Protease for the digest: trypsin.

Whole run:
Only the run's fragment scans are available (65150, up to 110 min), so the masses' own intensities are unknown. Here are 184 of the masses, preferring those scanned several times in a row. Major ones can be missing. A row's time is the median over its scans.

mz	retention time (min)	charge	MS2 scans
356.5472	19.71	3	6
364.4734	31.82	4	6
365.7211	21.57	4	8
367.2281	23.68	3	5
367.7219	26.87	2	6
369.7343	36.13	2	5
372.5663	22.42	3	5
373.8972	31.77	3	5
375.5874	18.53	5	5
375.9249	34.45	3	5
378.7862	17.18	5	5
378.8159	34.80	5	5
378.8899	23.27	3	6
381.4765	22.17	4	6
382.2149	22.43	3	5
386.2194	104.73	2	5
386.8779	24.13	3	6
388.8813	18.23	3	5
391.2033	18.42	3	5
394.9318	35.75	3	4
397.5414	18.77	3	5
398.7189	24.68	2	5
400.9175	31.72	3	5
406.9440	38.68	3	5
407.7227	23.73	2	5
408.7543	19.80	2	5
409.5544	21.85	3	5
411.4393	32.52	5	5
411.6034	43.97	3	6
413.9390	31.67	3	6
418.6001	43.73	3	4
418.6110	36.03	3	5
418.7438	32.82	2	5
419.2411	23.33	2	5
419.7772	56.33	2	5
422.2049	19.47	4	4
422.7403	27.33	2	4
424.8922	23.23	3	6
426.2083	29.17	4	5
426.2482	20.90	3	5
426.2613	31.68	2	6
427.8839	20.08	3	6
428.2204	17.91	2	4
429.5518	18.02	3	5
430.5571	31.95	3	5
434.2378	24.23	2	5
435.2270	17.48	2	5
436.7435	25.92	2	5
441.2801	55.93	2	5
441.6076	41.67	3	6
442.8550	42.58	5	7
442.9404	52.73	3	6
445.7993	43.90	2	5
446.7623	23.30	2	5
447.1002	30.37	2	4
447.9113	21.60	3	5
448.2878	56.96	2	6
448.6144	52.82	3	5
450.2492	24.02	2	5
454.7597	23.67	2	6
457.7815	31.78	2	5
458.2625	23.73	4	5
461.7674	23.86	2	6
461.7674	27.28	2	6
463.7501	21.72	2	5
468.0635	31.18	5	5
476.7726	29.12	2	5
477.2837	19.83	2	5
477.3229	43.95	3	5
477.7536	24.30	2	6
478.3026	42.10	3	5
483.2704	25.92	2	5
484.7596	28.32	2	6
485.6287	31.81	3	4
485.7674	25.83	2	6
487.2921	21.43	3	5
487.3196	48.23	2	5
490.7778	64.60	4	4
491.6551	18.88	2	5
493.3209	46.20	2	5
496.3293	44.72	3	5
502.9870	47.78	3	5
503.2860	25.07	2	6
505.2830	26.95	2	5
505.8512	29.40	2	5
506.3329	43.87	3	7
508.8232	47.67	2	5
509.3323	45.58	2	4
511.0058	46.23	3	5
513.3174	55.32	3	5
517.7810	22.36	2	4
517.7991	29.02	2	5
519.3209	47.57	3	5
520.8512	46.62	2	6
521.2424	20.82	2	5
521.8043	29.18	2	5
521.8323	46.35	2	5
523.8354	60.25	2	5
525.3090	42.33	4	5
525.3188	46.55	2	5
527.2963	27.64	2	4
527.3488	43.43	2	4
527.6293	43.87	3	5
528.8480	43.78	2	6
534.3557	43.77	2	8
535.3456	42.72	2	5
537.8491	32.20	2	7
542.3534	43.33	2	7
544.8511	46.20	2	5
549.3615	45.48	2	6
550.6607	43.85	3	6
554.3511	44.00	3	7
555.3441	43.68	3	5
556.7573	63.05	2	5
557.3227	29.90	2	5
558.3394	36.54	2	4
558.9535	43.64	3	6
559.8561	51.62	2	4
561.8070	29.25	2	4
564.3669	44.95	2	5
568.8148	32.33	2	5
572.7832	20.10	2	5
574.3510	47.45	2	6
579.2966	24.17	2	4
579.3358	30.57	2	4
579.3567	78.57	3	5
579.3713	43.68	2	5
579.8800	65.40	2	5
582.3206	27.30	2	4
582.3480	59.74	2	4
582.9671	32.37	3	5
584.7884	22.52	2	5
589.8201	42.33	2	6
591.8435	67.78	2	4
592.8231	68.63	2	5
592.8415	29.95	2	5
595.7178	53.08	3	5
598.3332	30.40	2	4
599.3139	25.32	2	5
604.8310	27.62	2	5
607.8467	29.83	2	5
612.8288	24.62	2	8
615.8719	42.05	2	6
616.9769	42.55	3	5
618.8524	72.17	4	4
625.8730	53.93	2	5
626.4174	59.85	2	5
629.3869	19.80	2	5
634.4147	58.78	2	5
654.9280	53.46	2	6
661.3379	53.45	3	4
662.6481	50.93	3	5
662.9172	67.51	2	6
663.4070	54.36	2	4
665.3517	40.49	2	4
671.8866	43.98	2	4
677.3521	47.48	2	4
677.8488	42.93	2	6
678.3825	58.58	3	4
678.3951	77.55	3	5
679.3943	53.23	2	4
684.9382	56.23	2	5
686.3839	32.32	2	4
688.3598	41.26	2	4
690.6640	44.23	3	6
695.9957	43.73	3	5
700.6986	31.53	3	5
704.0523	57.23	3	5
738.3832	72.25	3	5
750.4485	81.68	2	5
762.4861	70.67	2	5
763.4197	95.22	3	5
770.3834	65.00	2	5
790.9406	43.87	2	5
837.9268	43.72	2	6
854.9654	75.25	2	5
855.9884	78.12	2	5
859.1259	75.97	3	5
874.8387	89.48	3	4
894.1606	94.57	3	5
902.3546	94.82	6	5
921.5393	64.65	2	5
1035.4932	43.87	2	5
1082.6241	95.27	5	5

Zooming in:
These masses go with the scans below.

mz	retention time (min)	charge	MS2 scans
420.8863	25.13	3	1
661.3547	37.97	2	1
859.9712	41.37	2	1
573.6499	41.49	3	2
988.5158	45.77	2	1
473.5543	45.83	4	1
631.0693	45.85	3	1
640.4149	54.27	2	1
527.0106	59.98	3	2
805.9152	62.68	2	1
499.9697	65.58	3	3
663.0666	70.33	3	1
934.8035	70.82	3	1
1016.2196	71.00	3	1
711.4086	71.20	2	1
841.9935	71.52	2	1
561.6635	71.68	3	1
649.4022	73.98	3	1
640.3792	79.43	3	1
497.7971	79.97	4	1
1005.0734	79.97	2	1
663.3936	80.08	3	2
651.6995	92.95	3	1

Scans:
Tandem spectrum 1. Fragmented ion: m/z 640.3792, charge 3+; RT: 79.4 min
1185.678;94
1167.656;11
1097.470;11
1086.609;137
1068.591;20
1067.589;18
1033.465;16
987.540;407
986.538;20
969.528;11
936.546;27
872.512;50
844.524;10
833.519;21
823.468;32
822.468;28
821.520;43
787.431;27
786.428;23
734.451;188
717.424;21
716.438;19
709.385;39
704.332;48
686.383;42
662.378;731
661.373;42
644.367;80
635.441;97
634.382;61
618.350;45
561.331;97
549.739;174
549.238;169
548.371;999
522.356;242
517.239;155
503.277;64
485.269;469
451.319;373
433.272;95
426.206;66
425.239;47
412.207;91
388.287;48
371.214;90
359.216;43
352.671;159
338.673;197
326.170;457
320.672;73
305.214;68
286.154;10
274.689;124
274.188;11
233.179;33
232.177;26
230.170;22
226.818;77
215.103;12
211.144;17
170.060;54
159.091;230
Ion assignments: 451.319 [y1 +K(tmtpro)]; 548.371 [y2 +P]; 274.689 [y2 2+]; 734.451 [y3 +W]; 833.519 [y4 +V]; 433.272 [b1 +(tmtpro)-Q]; 561.331 [b3 +AG]; 662.378 [b4 +T]; 872.512 [b6 +PI]; 987.540 [b7 +D]; 1086.609 [b8 +V]; 1185.678 [b9 +V]; 716.438 [y3-H2O]; 717.424 [y3-NH3]; 359.216 [y3-NH3 2+]; 644.367 [b4-H2O]; 969.528 [b7-H2O]; 1068.591 [b8-H2O]; 634.382 [a4]; 844.524 [a6]; 211.144 [PI internal]; 215.103 [DV internal]; 286.154 [VW internal]; 326.170 [PID internal]; 425.239 [PIDV internal]; 159.091 [W immonium]; 305.214 [tag ion]
ID: (tmtpro)-QAGTPIDVVWPK(tmtpro) (99%)
Likely also present: (tmtpro)-M(ox)DHFMDWLAK(tmtpro) (3+), giving 522.356 [y2]; 635.441 [y3]; 704.332 [b3]; 821.520 [y4]; 936.546 [y5]; 1067.589 [y6]; 1097.470 [b6]

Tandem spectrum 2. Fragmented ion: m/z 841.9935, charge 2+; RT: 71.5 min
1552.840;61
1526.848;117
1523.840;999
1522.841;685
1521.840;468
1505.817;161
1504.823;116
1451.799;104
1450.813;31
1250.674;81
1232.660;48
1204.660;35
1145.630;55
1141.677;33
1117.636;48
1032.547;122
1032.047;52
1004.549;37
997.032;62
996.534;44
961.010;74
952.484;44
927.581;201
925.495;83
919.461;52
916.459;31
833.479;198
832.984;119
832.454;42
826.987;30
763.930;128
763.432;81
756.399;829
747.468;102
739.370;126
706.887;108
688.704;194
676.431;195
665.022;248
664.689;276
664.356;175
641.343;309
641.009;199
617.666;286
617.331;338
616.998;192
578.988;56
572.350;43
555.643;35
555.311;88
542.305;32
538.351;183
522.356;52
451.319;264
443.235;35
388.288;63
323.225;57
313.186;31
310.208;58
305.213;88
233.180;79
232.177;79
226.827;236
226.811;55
Ion assignments: 451.319 [y1 +K(tmtpro)]; 538.351 [y2 +S]; 927.581 [y5 +YLI]; 1141.677 [y7 +VD]; 443.235 [b4]; 542.305 [b5 +V]; 756.399 [b7 +VD]; 919.461 [b8 +Y]; 1032.547 [b9 +L]; 1145.630 [b10 +I]; 1232.660 [b11 +S]; 739.370 [b7-NH3]; 1004.549 [a9]; 1117.636 [a10]; 1204.660 [a11]; 832.984 [parent-H2O 2+]; 833.479 [parent-NH3 2+]; 305.213 [tag ion]
ID: RAQSVVDYLISK(tmtpro) (99%)

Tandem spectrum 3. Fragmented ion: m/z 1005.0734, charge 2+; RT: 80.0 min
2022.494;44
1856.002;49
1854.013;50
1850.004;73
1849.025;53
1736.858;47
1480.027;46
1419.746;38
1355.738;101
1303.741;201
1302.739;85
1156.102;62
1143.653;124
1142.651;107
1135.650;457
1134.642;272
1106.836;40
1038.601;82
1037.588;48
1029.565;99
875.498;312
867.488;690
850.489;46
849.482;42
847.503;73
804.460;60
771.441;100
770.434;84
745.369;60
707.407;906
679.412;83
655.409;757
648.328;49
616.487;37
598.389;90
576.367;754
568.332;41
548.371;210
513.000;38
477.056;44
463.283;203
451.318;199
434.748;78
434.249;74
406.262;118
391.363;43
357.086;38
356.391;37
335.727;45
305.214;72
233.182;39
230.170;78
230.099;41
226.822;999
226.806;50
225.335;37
Ion assignments: 451.318 [y1 +K(tmtpro)]; 598.389 [y2 +F]; 655.409 [y3 +G]; 770.434 [y4 +N(deam)]; 867.488 [y5 +P]; 1037.588 [y7 +GL]; 1134.642 [y8 +P]; 1302.739 [y10 +PA]; 406.262 [b1 +(tmtpro)-T]; 463.283 [b2 +G]; 576.367 [b3 +L]; 707.407 [b4 +M]; 804.460 [b5 +P]; 875.498 [b6 +A]; 1029.565 [b8 +PG]; 1142.651 [b9 +L]; 548.371 [a3]; 679.412 [a4]; 847.503 [a6]; 305.214 [tag ion]; 1143.653 [b9 isotope]
ID: (tmtpro)-TGLMPAPGLPN(deam)GFK(tmtpro) (99%)

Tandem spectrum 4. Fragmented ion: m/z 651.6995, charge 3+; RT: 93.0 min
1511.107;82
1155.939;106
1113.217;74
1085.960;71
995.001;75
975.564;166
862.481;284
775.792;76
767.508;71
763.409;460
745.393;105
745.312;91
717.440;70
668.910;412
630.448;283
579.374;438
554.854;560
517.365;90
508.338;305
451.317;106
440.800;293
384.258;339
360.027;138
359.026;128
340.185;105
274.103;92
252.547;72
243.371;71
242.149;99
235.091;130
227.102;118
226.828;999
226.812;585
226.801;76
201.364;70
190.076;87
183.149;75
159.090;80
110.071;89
Ion assignments: 235.091 [y2 +TD]; 517.365 [b2 +(tmtpro)-VL]; 630.448 [b3 +L]; 767.508 [b4 +H]; 384.258 [b4 2+]; 440.800 [b5 2+ +L]; 554.854 [b7 2+ +ID]; 668.910 [b9 2+ +ID]; 717.440 [b10 2+ +P]; 274.103 [y3-H2O]; 110.071 [H immonium]
ID: (tmtpro)-VLLHLIDIDPIDGTD (99%)

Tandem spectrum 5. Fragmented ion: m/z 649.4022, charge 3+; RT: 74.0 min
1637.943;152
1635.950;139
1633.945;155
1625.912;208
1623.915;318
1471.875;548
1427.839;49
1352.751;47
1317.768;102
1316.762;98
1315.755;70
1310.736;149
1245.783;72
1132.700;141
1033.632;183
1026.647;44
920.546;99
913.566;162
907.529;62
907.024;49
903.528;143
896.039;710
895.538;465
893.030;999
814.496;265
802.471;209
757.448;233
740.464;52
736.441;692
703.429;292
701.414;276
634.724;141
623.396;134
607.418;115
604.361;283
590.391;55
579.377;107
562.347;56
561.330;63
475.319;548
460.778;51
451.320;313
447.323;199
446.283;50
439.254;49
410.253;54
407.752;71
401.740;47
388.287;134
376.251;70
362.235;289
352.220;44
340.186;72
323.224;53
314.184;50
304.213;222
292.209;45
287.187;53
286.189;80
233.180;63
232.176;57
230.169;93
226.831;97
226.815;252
Ion assignments: 451.320 [y1 +K(tmtpro)]; 607.418 [y2 +R]; 304.213 [y2 2+]; 410.253 [y4 2+ +PD]; 920.546 [y5 +T]; 460.778 [y5 2+]; 1033.632 [y6 +L]; 1132.700 [y7 +V]; 1245.783 [y8 +L]; 623.396 [y8 2+]; 1471.875 [y10 +PE]; 736.441 [y10 2+]; 362.235 [b1 +(tmtpro)-G]; 475.319 [b2 +I]; 701.414 [b4 +PE]; 814.496 [b5 +L]; 913.566 [b6 +V]; 1026.647 [b7 +L]; 590.391 [y2-NH3]; 802.471 [y4-NH3]; 401.740 [y4-NH3 2+]; 903.528 [y5-NH3]; 447.323 [a2]; 340.186 [IPE internal]; 439.254 [PELV internal]
ID: (tmtpro)-GIPELVLTPDRK(tmtpro) (99%)

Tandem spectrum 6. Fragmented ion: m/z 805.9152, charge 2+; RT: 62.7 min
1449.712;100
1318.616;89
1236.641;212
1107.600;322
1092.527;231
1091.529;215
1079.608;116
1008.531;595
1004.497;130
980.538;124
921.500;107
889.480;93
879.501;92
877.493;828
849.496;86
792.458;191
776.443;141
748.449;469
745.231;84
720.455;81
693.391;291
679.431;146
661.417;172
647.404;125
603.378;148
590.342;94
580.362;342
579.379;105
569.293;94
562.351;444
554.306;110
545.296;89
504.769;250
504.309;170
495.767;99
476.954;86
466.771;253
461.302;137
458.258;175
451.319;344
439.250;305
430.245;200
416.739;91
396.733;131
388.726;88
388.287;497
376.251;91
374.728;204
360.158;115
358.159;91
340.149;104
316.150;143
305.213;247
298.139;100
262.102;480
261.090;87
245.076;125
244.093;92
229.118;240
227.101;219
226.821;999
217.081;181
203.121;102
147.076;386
Ion assignments: 147.076 [y1 +Q]; 262.102 [y2 +D]; 217.081 [b2 +TD]; 316.150 [b3 +V]; 748.449 [b4 +K(tmtpro)]; 877.493 [b5 +E]; 439.250 [b5 2+]; 1008.531 [b6 +M]; 504.769 [b6 2+]; 1107.600 [b7 +V]; 554.306 [b7 2+]; 1236.641 [b8 +E]; 244.093 [y2-H2O]; 245.076 [y2-NH3]; 358.159 [y3-NH3]; 298.139 [b3-H2O]; 430.245 [b5-H2O 2+]; 495.767 [b6-H2O 2+]; 545.296 [b7-H2O 2+]; 720.455 [a4]; 849.496 [a5]; 980.538 [a6]; 1079.608 [a7]; 360.158 [EMV internal]; 647.404 [DVK(tmtpro) internal]; 661.417 [VK(tmtpro)E internal]; 693.391 [K(tmtpro)EM internal]; 776.443 [DVK(tmtpro)E internal]; 792.458 [VK(tmtpro)EM internal]; 305.213 [tag ion]
ID: TDVK(tmtpro)EMVELDQ (99%)

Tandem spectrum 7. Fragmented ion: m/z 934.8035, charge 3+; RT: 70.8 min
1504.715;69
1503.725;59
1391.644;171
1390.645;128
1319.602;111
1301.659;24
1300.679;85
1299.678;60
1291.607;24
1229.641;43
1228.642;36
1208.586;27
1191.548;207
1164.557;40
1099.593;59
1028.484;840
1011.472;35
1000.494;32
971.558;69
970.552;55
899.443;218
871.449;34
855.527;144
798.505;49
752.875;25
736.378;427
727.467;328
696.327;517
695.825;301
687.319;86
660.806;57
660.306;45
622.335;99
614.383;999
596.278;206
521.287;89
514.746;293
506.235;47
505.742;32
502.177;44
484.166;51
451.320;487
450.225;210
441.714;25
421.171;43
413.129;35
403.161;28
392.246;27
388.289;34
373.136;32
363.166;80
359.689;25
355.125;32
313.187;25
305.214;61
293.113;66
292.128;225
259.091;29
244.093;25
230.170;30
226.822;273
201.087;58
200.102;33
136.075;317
Ion assignments: 451.320 [y1 +K(tmtpro)]; 614.383 [y2 +Y]; 727.467 [y3 +I]; 798.505 [y4 +A]; 855.527 [y5 +G]; 970.552 [y6 +D]; 1099.593 [y7 +E]; 1228.642 [y8 +E]; 1299.678 [y9 +A]; 392.246 [b1 +(tmtpro)-S]; 521.287 [b2 +E]; 622.335 [b3 +T]; 736.378 [b4 +N]; 899.443 [b5 +Y]; 1028.484 [b6 +E]; 1191.548 [b7 +Y]; 1319.602 [b8 +Q]; 1390.645 [b9 +A]; 1503.725 [b10 +I]; 871.449 [a5]; 1000.494 [a6]; 1291.607 [a8]; 200.102 [QA internal]; 201.087 [AE internal]; 244.093 [DGA internal]; 259.091 [EE internal]; 292.128 [YQ internal]; 293.113 [YE internal]; 313.187 [QAI internal]; 363.166 [YQA internal]; 373.136 [EDGA internal]; 403.161 [EYQ-H2O internal]; 421.171 [EYQ internal]; 136.075 [Y immonium]; 305.214 [tag ion]; 1229.641 [y8 isotope]; 1300.679 [y9 isotope]; 1391.644 [b9 isotope]; 1504.715 [b10 isotope]
ID: (tmtpro)-SETNYEYQAIAEEDGAIYK(tmtpro) (99%)

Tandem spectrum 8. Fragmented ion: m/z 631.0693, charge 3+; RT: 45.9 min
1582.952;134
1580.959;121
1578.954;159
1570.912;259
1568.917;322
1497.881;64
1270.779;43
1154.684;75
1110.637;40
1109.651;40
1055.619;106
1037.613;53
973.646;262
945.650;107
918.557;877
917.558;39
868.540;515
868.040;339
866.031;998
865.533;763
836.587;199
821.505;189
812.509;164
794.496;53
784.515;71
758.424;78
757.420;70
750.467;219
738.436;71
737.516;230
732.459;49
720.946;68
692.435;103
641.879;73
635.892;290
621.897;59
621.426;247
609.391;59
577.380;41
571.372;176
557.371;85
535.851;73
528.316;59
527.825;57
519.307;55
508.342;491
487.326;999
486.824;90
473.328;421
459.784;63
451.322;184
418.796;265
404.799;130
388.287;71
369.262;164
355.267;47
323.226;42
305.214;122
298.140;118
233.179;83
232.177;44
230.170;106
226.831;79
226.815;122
Ion assignments: 451.322 [y1 +K(tmtpro)]; 508.342 [y2 +G]; 621.426 [y3 +L]; 750.467 [y4 +E]; 821.505 [y5 +A]; 918.557 [y6 +P]; 459.784 [y6 2+]; 1055.619 [y7 +H]; 528.316 [y7 2+]; 1154.684 [y8 +V]; 737.516 [b1 +(tmtpro)-K(tmtpro)]; 369.262 [b1 2+]; 836.587 [b2 +V]; 418.796 [b2 2+]; 973.646 [b3 +H]; 487.326 [b3 2+]; 535.851 [b4 2+ +P]; 571.372 [b5 2+ +A]; 1270.779 [b6 +E]; 635.892 [b6 2+]; 692.435 [b7 2+ +L]; 720.946 [b8 2+ +G]; 732.459 [y4-H2O]; 1037.613 [y7-H2O]; 519.307 [y7-H2O 2+]; 945.650 [a3]; 298.140 [PAE internal]; 305.214 [tag ion]
ID: (tmtpro)-K(tmtpro)VHPAELGK(tmtpro) (99%)

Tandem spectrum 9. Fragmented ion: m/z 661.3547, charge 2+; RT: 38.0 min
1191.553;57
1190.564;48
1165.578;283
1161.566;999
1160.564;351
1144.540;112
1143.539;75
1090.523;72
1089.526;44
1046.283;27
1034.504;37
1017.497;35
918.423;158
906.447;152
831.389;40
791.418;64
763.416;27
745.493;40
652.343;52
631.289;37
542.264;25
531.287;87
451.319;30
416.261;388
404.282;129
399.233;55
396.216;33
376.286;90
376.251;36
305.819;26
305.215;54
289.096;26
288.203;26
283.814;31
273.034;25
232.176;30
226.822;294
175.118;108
Ion assignments: 175.118 [y1 +R]; 288.203 [y2 +L]; 416.261 [y3 +Q]; 531.287 [y4 +D]; 831.389 [y7 +GNE]; 918.423 [y8 +S]; 404.282 [b1 +(tmtpro)-V]; 791.418 [b5]; 906.447 [b6 +D]; 1034.504 [b7 +Q]; 399.233 [y3-NH3]; 376.286 [a1]; 652.343 [parent-H2O 2+]; 305.215 [tag ion]
ID: (tmtpro)-VSGNEDQLR (99%)

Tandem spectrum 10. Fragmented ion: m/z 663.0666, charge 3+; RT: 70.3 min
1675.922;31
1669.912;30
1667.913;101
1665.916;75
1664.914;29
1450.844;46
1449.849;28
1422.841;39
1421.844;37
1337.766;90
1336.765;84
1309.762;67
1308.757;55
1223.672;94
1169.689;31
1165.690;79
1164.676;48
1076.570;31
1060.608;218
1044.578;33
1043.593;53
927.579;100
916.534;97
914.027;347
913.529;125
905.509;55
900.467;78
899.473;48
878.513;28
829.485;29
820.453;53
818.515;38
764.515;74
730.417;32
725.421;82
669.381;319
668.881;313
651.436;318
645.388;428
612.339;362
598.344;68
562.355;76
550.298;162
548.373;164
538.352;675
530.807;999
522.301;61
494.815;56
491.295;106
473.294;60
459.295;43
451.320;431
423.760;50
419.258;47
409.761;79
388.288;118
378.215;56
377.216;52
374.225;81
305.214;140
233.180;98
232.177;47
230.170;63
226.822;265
Against scan 2, this peptide measures about 304.21 Da heavier. Recurring here: scan 2's y1, y2 and y5. Shifted by that mass: that scan's b7 to 1060.608, b8 to 1223.672, b9 to 1336.765, b10 to 1449.849.
Ion assignments: 451.320 [y1 +K(tmtpro)]; 538.352 [y2 +S]; 651.436 [y3 +I]; 764.515 [y4 +L]; 927.579 [y5 +Y]; 374.225 [b4 2+]; 423.760 [b5 2+ +V]; 473.294 [b6 2+ +V]; 1060.608 [b7 +D]; 530.807 [b7 2+]; 1223.672 [b8 +Y]; 612.339 [b8 2+]; 1336.765 [b9 +L]; 668.881 [b9 2+]; 1449.849 [b10 +I]; 725.421 [b10 2+]; 1309.762 [y9-H2O]; 730.417 [b4-NH3]; 829.485 [b5-NH3]; 1308.757 [a9]; 1421.844 [a10]; 305.214 [tag ion]; 669.381 [b9 2+ isotope]; 1337.766 [b9 isotope]; 1422.841 [a10 isotope]; 1450.844 [b10 isotope]
ID: (tmtpro)-RAQSVVDYLISK(tmtpro) (99%)

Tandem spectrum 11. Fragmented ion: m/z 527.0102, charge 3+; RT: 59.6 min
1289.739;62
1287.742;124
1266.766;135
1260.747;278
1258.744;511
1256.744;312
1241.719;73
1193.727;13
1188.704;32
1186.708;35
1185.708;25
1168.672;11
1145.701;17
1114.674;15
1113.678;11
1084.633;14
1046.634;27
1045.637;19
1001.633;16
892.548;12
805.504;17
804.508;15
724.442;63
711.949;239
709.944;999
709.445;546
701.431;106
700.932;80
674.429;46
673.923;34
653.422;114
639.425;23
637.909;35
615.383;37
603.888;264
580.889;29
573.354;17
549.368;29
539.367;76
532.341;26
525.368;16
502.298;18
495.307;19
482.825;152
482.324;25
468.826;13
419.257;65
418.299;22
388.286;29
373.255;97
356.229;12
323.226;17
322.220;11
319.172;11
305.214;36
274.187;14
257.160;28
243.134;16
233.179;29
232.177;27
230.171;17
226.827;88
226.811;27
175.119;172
Ion assignments: 175.119 [y1 +R]; 274.187 [y2 +V]; 373.255 [y3 +V]; 502.298 [y4 +E]; 615.383 [y5 +I]; 580.889 [y7 2+ +LK(tmtpro)]; 419.257 [b1 +(tmtpro)-N]; 532.341 [b2 +L]; 482.825 [b3 2+ +K(tmtpro)]; 539.367 [b4 2+ +I]; 603.888 [b5 2+ +E]; 653.422 [b6 2+ +V]; 257.160 [y2-NH3]; 356.229 [y3-NH3]; 305.214 [tag ion]
ID: (tmtpro)-NLK(tmtpro)IEVVR (99%)

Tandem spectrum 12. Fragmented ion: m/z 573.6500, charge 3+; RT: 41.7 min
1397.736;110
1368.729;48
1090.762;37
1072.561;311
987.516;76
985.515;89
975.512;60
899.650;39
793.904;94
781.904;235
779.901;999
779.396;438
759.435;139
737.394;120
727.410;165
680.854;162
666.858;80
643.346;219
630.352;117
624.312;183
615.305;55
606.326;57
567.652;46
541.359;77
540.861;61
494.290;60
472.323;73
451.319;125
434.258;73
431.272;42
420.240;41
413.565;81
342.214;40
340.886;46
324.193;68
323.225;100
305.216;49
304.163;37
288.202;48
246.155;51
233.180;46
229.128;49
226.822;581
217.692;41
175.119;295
Ion assignments: 175.119 [y1 +R]; 246.155 [y2 +A]; 472.323 [y4 +LI]; 759.435 [y7 +GET]; 975.512 [y9 +SE]; 1072.561 [y10 +P]; 643.346 [y12 2+ +GR]; 434.258 [b1 +(tmtpro)-E]; 324.193 [b3 2+ +GR]; 624.312 [b9 2+]; 680.854 [b10 2+ +L]; 737.394 [b11 2+ +I]; 229.128 [y2-NH3]; 342.214 [y3-NH3]; 606.326 [y11-NH3 2+]; 630.352 [b3-NH3]; 727.410 [b4-NH3]; 615.305 [b9-H2O 2+]; 305.216 [tag ion]
ID: (tmtpro)-EGRPSEGETLIAR (99%)

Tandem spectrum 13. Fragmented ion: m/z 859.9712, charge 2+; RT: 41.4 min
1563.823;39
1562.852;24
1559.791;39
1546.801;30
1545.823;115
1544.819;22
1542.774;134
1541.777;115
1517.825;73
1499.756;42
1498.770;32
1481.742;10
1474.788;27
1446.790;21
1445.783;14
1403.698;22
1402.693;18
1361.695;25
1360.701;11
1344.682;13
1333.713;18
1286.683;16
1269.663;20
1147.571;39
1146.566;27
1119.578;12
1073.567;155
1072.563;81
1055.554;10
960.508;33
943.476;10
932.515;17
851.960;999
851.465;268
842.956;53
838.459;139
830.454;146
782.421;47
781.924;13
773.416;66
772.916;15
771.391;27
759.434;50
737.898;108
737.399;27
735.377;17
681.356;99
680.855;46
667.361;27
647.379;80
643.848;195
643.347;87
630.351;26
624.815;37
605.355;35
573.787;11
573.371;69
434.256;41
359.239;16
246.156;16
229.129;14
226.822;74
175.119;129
Same neutral mass as scan 12, at another charge and at about the same time. Shared peaks include that scan's b1, b10 2+, b11 2+, y1, y2, y7, y10 and y12 2+.
Ion assignments: 175.119 [y1 +R]; 246.156 [y2 +A]; 359.239 [y3 +I]; 573.371 [y5 +TL]; 759.434 [y7 +GE]; 1072.563 [y10 +PSE]; 643.347 [y12 2+ +GR]; 434.256 [b1 +(tmtpro)-E]; 647.379 [b3 +GR]; 960.508 [b6 +PSE]; 1146.566 [b8 +GE]; 573.787 [b8 2+]; 1360.701 [b10 +TL]; 680.855 [b10 2+]; 737.399 [b11 2+ +I]; 1544.819 [b12 +A]; 772.916 [b12 2+]; 229.129 [y2-NH3]; 630.351 [b3-NH3]; 943.476 [b6-NH3]; 932.515 [a6]; 851.465 [parent-NH3 2+]
ID: (tmtpro)-EGRPSEGETLIAR (99%)

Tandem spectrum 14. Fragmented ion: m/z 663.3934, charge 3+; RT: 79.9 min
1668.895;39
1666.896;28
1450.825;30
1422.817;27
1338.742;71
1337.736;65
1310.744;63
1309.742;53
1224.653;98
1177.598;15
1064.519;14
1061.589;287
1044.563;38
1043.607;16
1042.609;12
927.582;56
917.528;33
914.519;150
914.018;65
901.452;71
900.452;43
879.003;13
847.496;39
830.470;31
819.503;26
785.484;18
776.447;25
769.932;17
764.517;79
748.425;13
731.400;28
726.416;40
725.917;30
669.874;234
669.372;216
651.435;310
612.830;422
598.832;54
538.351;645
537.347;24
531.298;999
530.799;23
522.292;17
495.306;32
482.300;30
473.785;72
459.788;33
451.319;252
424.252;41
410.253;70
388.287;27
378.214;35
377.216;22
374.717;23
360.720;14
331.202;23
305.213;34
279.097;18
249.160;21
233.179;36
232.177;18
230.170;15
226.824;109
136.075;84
Relative to scan 10, this peptide measures about 0.98 Da heavier. Recurring here: that scan's y1, y2, y3, y4 and y5. Shifted by that mass, divided by the ion's charge: scan 10's b4 2+ to 374.717, b5 2+ to 424.252, b6 2+ to 473.785, b7 to 1061.589, b7 2+ to 531.298.
Ion assignments: 451.319 [y1 +K(tmtpro)]; 538.351 [y2 +S]; 651.435 [y3 +I]; 764.517 [y4 +L]; 927.582 [y5 +Y]; 1042.609 [y6 +D]; 331.202 [b3 2+ +(tmtpro)-RAQ(deam)]; 748.425 [b4 +S]; 374.717 [b4 2+]; 847.496 [b5 +V]; 424.252 [b5 2+]; 473.785 [b6 2+ +V]; 1061.589 [b7 +D]; 531.298 [b7 2+]; 1224.653 [b8 +Y]; 612.830 [b8 2+]; 1337.736 [b9 +L]; 669.372 [b9 2+]; 1450.825 [b10 +I]; 725.917 [b10 2+]; 1310.744 [y9-NH3]; 731.400 [b4-NH3]; 830.470 [b5-NH3]; 1044.563 [b7-NH3]; 522.292 [b7-H2O 2+]; 819.503 [a5]; 1309.742 [a9]; 1422.817 [a10]; 279.097 [DY internal]; 136.075 [Y immonium]; 305.213 [tag ion]; 669.874 [b9 2+ isotope]; 726.416 [b10 2+ isotope]; 1043.607 [y6 isotope]; 1338.742 [b9 isotope]
ID: (tmtpro)-RAQ(deam)SVVDYLISK(tmtpro) (95%)

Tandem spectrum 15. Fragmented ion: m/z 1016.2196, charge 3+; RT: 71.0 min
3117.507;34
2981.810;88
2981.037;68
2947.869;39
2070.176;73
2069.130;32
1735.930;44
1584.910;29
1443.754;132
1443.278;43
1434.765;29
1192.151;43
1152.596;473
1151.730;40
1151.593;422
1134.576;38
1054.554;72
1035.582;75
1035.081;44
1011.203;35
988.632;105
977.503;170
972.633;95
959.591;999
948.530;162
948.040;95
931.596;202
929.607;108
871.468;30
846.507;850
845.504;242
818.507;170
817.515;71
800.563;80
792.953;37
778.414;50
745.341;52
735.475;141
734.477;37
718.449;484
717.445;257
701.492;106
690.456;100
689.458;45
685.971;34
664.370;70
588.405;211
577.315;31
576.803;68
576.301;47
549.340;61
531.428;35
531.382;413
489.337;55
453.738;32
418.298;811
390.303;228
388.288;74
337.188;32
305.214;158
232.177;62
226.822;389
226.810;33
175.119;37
Ion assignments: 175.119 [y1 +R]; 1054.554 [y10]; 1151.593 [y11 +P]; 576.301 [y11 2+]; 2069.130 [y17]; 1035.081 [y17 2+]; 418.298 [b1 +(tmtpro)-L]; 549.340 [b2 +M]; 664.370 [b3 +D]; 778.414 [b4 +N]; 977.503 [b6 +QA]; 948.040 [b12 2+]; 1134.576 [y11-NH3]; 390.303 [a1]; 305.214 [tag ion]; 576.803 [y11 2+ isotope]; 1035.582 [y17 2+ isotope]; 1152.596 [y11 isotope]
ID: (tmtpro)-LMDNQAPTTSVK(tmtpro)PPSGPNGAWLR picked at isotope +1 (90%)

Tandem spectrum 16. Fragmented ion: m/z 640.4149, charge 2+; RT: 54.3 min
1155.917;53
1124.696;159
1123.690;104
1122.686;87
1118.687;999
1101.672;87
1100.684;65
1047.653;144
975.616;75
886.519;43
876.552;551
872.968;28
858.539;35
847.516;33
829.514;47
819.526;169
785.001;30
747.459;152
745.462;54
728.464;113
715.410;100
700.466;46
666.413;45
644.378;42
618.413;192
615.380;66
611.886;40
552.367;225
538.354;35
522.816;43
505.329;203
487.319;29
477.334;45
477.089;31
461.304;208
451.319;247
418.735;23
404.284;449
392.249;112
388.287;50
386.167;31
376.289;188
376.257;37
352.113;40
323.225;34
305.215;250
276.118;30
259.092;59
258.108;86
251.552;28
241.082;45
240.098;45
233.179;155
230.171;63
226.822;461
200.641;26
Ion assignments: 451.319 [y1 +K(tmtpro)]; 552.367 [y2 +T]; 819.526 [y5 +PGL]; 876.552 [y6 +G]; 404.284 [b1 +(tmtpro)-V]; 461.304 [b2 +G]; 615.380 [b4 +PG]; 728.464 [b5 +L]; 829.514 [b6 +T]; 858.539 [y6-H2O]; 376.289 [a1]; 700.466 [a5]; 305.215 [tag ion]
ID: (tmtpro)-VGPGLTK(tmtpro) (99%)

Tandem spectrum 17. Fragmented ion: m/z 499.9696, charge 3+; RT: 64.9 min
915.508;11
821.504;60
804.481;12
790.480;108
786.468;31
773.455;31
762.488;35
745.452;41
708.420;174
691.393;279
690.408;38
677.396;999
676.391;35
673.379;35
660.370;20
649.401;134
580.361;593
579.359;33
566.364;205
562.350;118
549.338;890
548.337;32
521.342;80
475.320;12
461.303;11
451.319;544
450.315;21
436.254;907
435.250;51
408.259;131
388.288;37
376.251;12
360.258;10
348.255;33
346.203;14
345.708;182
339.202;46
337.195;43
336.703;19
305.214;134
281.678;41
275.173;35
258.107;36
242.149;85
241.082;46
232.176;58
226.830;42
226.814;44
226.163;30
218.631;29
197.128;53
Ion assignments: 451.319 [y1 +K(tmtpro)]; 226.163 [y1 2+]; 580.361 [y2 +E]; 708.420 [y3 +Q]; 821.504 [y4 +L]; 436.254 [b1 +(tmtpro)-M]; 549.338 [b2 +L]; 677.396 [b3 +Q]; 790.480 [b4 +L]; 562.350 [y2-H2O]; 281.678 [y2-H2O 2+]; 690.408 [y3-H2O]; 691.393 [y3-NH3]; 345.708 [y3-H2O 2+]; 346.203 [y3-NH3 2+]; 804.481 [y4-NH3]; 660.370 [b3-NH3]; 773.455 [b4-NH3]; 408.259 [a1]; 521.342 [a2]; 649.401 [a3]; 762.488 [a4]; 242.149 [LQ internal]; 258.107 [QE internal]; 305.214 [tag ion]
ID: (tmtpro)-MLQLQEK(tmtpro) (99%)

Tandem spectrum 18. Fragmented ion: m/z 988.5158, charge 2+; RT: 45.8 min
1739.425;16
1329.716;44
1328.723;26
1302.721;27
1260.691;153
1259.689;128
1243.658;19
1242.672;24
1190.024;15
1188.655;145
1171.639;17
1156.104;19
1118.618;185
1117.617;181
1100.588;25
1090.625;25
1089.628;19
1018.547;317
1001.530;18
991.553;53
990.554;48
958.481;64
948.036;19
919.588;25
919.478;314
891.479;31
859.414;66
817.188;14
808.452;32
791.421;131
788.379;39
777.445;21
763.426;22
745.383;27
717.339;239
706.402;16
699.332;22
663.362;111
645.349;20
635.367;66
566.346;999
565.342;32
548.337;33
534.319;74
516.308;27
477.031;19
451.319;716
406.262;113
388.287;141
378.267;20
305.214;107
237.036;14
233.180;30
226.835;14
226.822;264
Ion assignments: 451.319 [y1 +K(tmtpro)]; 566.346 [y2 +D]; 717.339 [y3 +C(triox)]; 788.379 [y4 +A]; 859.414 [y5 +A]; 958.481 [y6 +V]; 406.262 [b1 +(tmtpro)-T]; 534.319 [b2 +Q]; 663.362 [b3 +E]; 791.421 [b4 +Q]; 919.478 [b5 +Q]; 1018.547 [b6 +V]; 1117.617 [b7 +V]; 1188.655 [b8 +A]; 1259.689 [b9 +A]; 548.337 [y2-H2O]; 699.332 [y3-H2O]; 516.308 [b2-H2O]; 645.349 [b3-H2O]; 1100.588 [b7-NH3]; 1242.672 [b9-NH3]; 378.267 [a1]; 635.367 [a3]; 763.426 [a4]; 891.479 [a5]; 990.554 [a6]; 305.214 [tag ion]; 991.553 [a6 isotope]; 1118.618 [b7 isotope]; 1260.691 [b9 isotope]
ID: (tmtpro)-TQEQQVVAAC(triox)DK(tmtpro) (90%)

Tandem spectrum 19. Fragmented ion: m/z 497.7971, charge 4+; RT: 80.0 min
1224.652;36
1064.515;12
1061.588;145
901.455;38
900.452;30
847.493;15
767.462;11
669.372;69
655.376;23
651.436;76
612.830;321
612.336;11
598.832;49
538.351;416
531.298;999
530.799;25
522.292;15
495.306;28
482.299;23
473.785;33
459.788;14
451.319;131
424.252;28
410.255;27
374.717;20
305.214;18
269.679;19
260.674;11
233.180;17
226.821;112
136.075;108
Same neutral mass as scan 14, at another charge and at about the same time. The peaks in common include scan 14's b7, b7 2+, b8, b8 2+, b9 2+, y1, y2 and y3.
Ion assignments: 451.319 [y1 +K(tmtpro)]; 538.351 [y2 +S]; 269.679 [y2 2+]; 651.436 [y3 +I]; 374.717 [b4 2+]; 847.493 [b5 +V]; 424.252 [b5 2+]; 473.785 [b6 2+ +V]; 1061.588 [b7 +D]; 531.298 [b7 2+]; 1224.652 [b8 +Y]; 612.830 [b8 2+]; 669.372 [b9 2+ +L]; 260.674 [y2-H2O 2+]; 522.292 [b7-H2O 2+]; 136.075 [Y immonium]; 305.214 [tag ion]
ID: (tmtpro)-RAQ(deam)SVVDYLISK(tmtpro) (95%)

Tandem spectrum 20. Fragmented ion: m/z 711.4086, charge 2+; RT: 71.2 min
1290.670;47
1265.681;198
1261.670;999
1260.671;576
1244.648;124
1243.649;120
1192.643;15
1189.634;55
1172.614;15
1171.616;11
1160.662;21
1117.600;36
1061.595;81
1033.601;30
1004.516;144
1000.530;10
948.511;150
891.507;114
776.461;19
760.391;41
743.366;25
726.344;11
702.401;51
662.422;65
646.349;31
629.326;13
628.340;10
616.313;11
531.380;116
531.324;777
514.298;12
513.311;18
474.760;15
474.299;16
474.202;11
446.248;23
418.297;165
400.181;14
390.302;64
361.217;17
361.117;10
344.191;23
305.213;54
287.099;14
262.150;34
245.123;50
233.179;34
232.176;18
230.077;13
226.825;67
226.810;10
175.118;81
Ion assignments: 175.118 [y1 +R]; 262.150 [y2 +S]; 361.217 [y3 +V]; 474.299 [y4 +L]; 531.324 [y5 +G]; 646.349 [y6 +D]; 760.391 [y7 +N]; 1004.516 [y9 +LM]; 418.297 [b1 +(tmtpro)-L]; 531.380 [b2 +L]; 662.422 [b3 +M]; 776.461 [b4 +N]; 948.511 [b6 +DG]; 1061.595 [b7 +L]; 1160.662 [b8 +V]; 245.123 [y2-NH3]; 344.191 [y3-NH3]; 513.311 [y5-H2O]; 514.298 [y5-NH3]; 628.340 [y6-H2O]; 629.326 [y6-NH3]; 743.366 [y7-NH3]; 390.302 [a1]; 1033.601 [a7]; 702.401 [parent-H2O 2+]; 230.077 [ND internal]; 287.099 [NDG internal]; 361.117 [MND internal]; 400.181 [NDGL internal]; 474.202 [LMND internal]; 305.213 [tag ion]
ID: (tmtpro)-LLMNDGLVSR (99%)

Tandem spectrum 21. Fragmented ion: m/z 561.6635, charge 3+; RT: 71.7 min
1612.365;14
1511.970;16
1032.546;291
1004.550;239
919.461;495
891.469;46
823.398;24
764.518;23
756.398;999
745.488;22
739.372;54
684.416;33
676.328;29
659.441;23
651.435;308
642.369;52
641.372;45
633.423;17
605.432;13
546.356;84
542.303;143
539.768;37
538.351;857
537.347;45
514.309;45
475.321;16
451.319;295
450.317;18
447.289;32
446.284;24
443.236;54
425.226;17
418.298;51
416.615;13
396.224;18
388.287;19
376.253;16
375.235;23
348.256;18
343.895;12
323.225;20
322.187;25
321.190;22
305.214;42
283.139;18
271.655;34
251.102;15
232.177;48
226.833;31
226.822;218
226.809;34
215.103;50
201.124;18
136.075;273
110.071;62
The same neutral mass as scan 2, in a different charge state and at about the same time. Recurring here: scan 2's b4, b5, b7, b8, b9, y1 and y2.
Ion assignments: 451.319 [y1 +K(tmtpro)]; 538.351 [y2 +S]; 651.435 [y3 +I]; 764.518 [y4 +L]; 443.236 [b4]; 542.303 [b5 +V]; 271.655 [b5 2+]; 641.372 [b6 +V]; 321.190 [b6 2+]; 756.398 [b7 +D]; 919.461 [b8 +Y]; 1032.546 [b9 +L]; 633.423 [y3-H2O]; 425.226 [b4-H2O]; 739.372 [b7-NH3]; 514.309 [a5]; 891.469 [a8]; 1004.550 [a9]; 201.124 [IS internal]; 215.103 [VD internal]; 136.075 [Y immonium]; 305.214 [tag ion]
ID: RAQSVVDYLISK(tmtpro) (99%)

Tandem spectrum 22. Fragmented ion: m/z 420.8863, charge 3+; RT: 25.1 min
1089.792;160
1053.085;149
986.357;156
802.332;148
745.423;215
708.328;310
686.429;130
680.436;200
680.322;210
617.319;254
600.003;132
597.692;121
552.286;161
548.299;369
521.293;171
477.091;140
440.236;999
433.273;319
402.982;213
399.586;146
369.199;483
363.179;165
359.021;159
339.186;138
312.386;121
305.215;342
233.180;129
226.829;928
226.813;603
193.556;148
Ion assignments: 369.199 [y3 +HGR]; 440.236 [y4 +A]; 433.273 [b1 +(tmtpro)-Q]; 548.299 [b2 +D]; 708.328 [b3 +C(cam)]; 305.215 [tag ion]
ID: (tmtpro)-QDC(cam)IAHGR (85%)

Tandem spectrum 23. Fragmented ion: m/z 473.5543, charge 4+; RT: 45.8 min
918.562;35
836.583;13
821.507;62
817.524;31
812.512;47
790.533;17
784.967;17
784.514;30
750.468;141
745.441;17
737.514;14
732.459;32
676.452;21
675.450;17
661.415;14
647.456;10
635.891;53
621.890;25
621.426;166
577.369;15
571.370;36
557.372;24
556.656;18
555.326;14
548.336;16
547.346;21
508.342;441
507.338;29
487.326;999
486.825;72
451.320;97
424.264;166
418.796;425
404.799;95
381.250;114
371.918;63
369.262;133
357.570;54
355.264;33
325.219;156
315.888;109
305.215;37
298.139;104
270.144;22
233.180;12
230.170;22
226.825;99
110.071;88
The same neutral mass as scan 8, at another charge and at about the same time. Recurring here: scan 8's b5 2+, b6 2+, y1, y2, y3, y4, y5 and y6.
Ion assignments: 451.320 [y1 +K(tmtpro)]; 508.342 [y2 +G]; 621.426 [y3 +L]; 750.468 [y4 +E]; 821.507 [y5 +A]; 918.562 [y6 +P]; 737.514 [b1 +(tmtpro)-K(tmtpro)]; 369.262 [b1 2+]; 836.583 [b2 +V]; 418.796 [b2 2+]; 487.326 [b3 2+ +H]; 325.219 [b3 3+]; 357.570 [b4 3+ +P]; 571.370 [b5 2+ +A]; 381.250 [b5 3+]; 635.891 [b6 2+ +E]; 424.264 [b6 3+]; 732.459 [y4-H2O]; 298.139 [PAE internal]; 110.071 [H immonium]; 305.215 [tag ion]
ID: (tmtpro)-K(tmtpro)VHPAELGK(tmtpro) (99%)

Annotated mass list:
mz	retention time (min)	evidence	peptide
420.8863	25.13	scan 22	(tmtpro)-QDC(cam)IAHGR
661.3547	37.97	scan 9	(tmtpro)-VSGNEDQLR
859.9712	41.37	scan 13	(tmtpro)-EGRPSEGETLIAR
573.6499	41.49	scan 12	(tmtpro)-EGRPSEGETLIAR
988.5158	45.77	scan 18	(tmtpro)-TQEQQVVAAC(triox)DK(tmtpro)
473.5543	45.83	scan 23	(tmtpro)-K(tmtpro)VHPAELGK(tmtpro)
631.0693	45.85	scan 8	(tmtpro)-K(tmtpro)VHPAELGK(tmtpro)
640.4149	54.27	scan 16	(tmtpro)-VGPGLTK(tmtpro)
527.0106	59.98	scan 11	(tmtpro)-NLK(tmtpro)IEVVR
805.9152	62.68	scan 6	TDVK(tmtpro)EMVELDQ
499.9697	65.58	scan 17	(tmtpro)-MLQLQEK(tmtpro)
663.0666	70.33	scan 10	(tmtpro)-RAQSVVDYLISK(tmtpro)
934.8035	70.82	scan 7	(tmtpro)-SETNYEYQAIAEEDGAIYK(tmtpro)
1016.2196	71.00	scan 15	(tmtpro)-LMDNQAPTTSVK(tmtpro)PPSGPNGAWLR picked at isotope +1
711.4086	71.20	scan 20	(tmtpro)-LLMNDGLVSR
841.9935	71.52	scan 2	RAQSVVDYLISK(tmtpro)
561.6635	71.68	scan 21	RAQSVVDYLISK(tmtpro)
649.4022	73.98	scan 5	(tmtpro)-GIPELVLTPDRK(tmtpro)
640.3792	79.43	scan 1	(tmtpro)-QAGTPIDVVWPK(tmtpro)
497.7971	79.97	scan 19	(tmtpro)-RAQ(deam)SVVDYLISK(tmtpro)
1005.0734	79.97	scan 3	(tmtpro)-TGLMPAPGLPN(deam)GFK(tmtpro)
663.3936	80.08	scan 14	(tmtpro)-RAQ(deam)SVVDYLISK(tmtpro)
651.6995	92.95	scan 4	(tmtpro)-VLLHLIDIDPIDGTD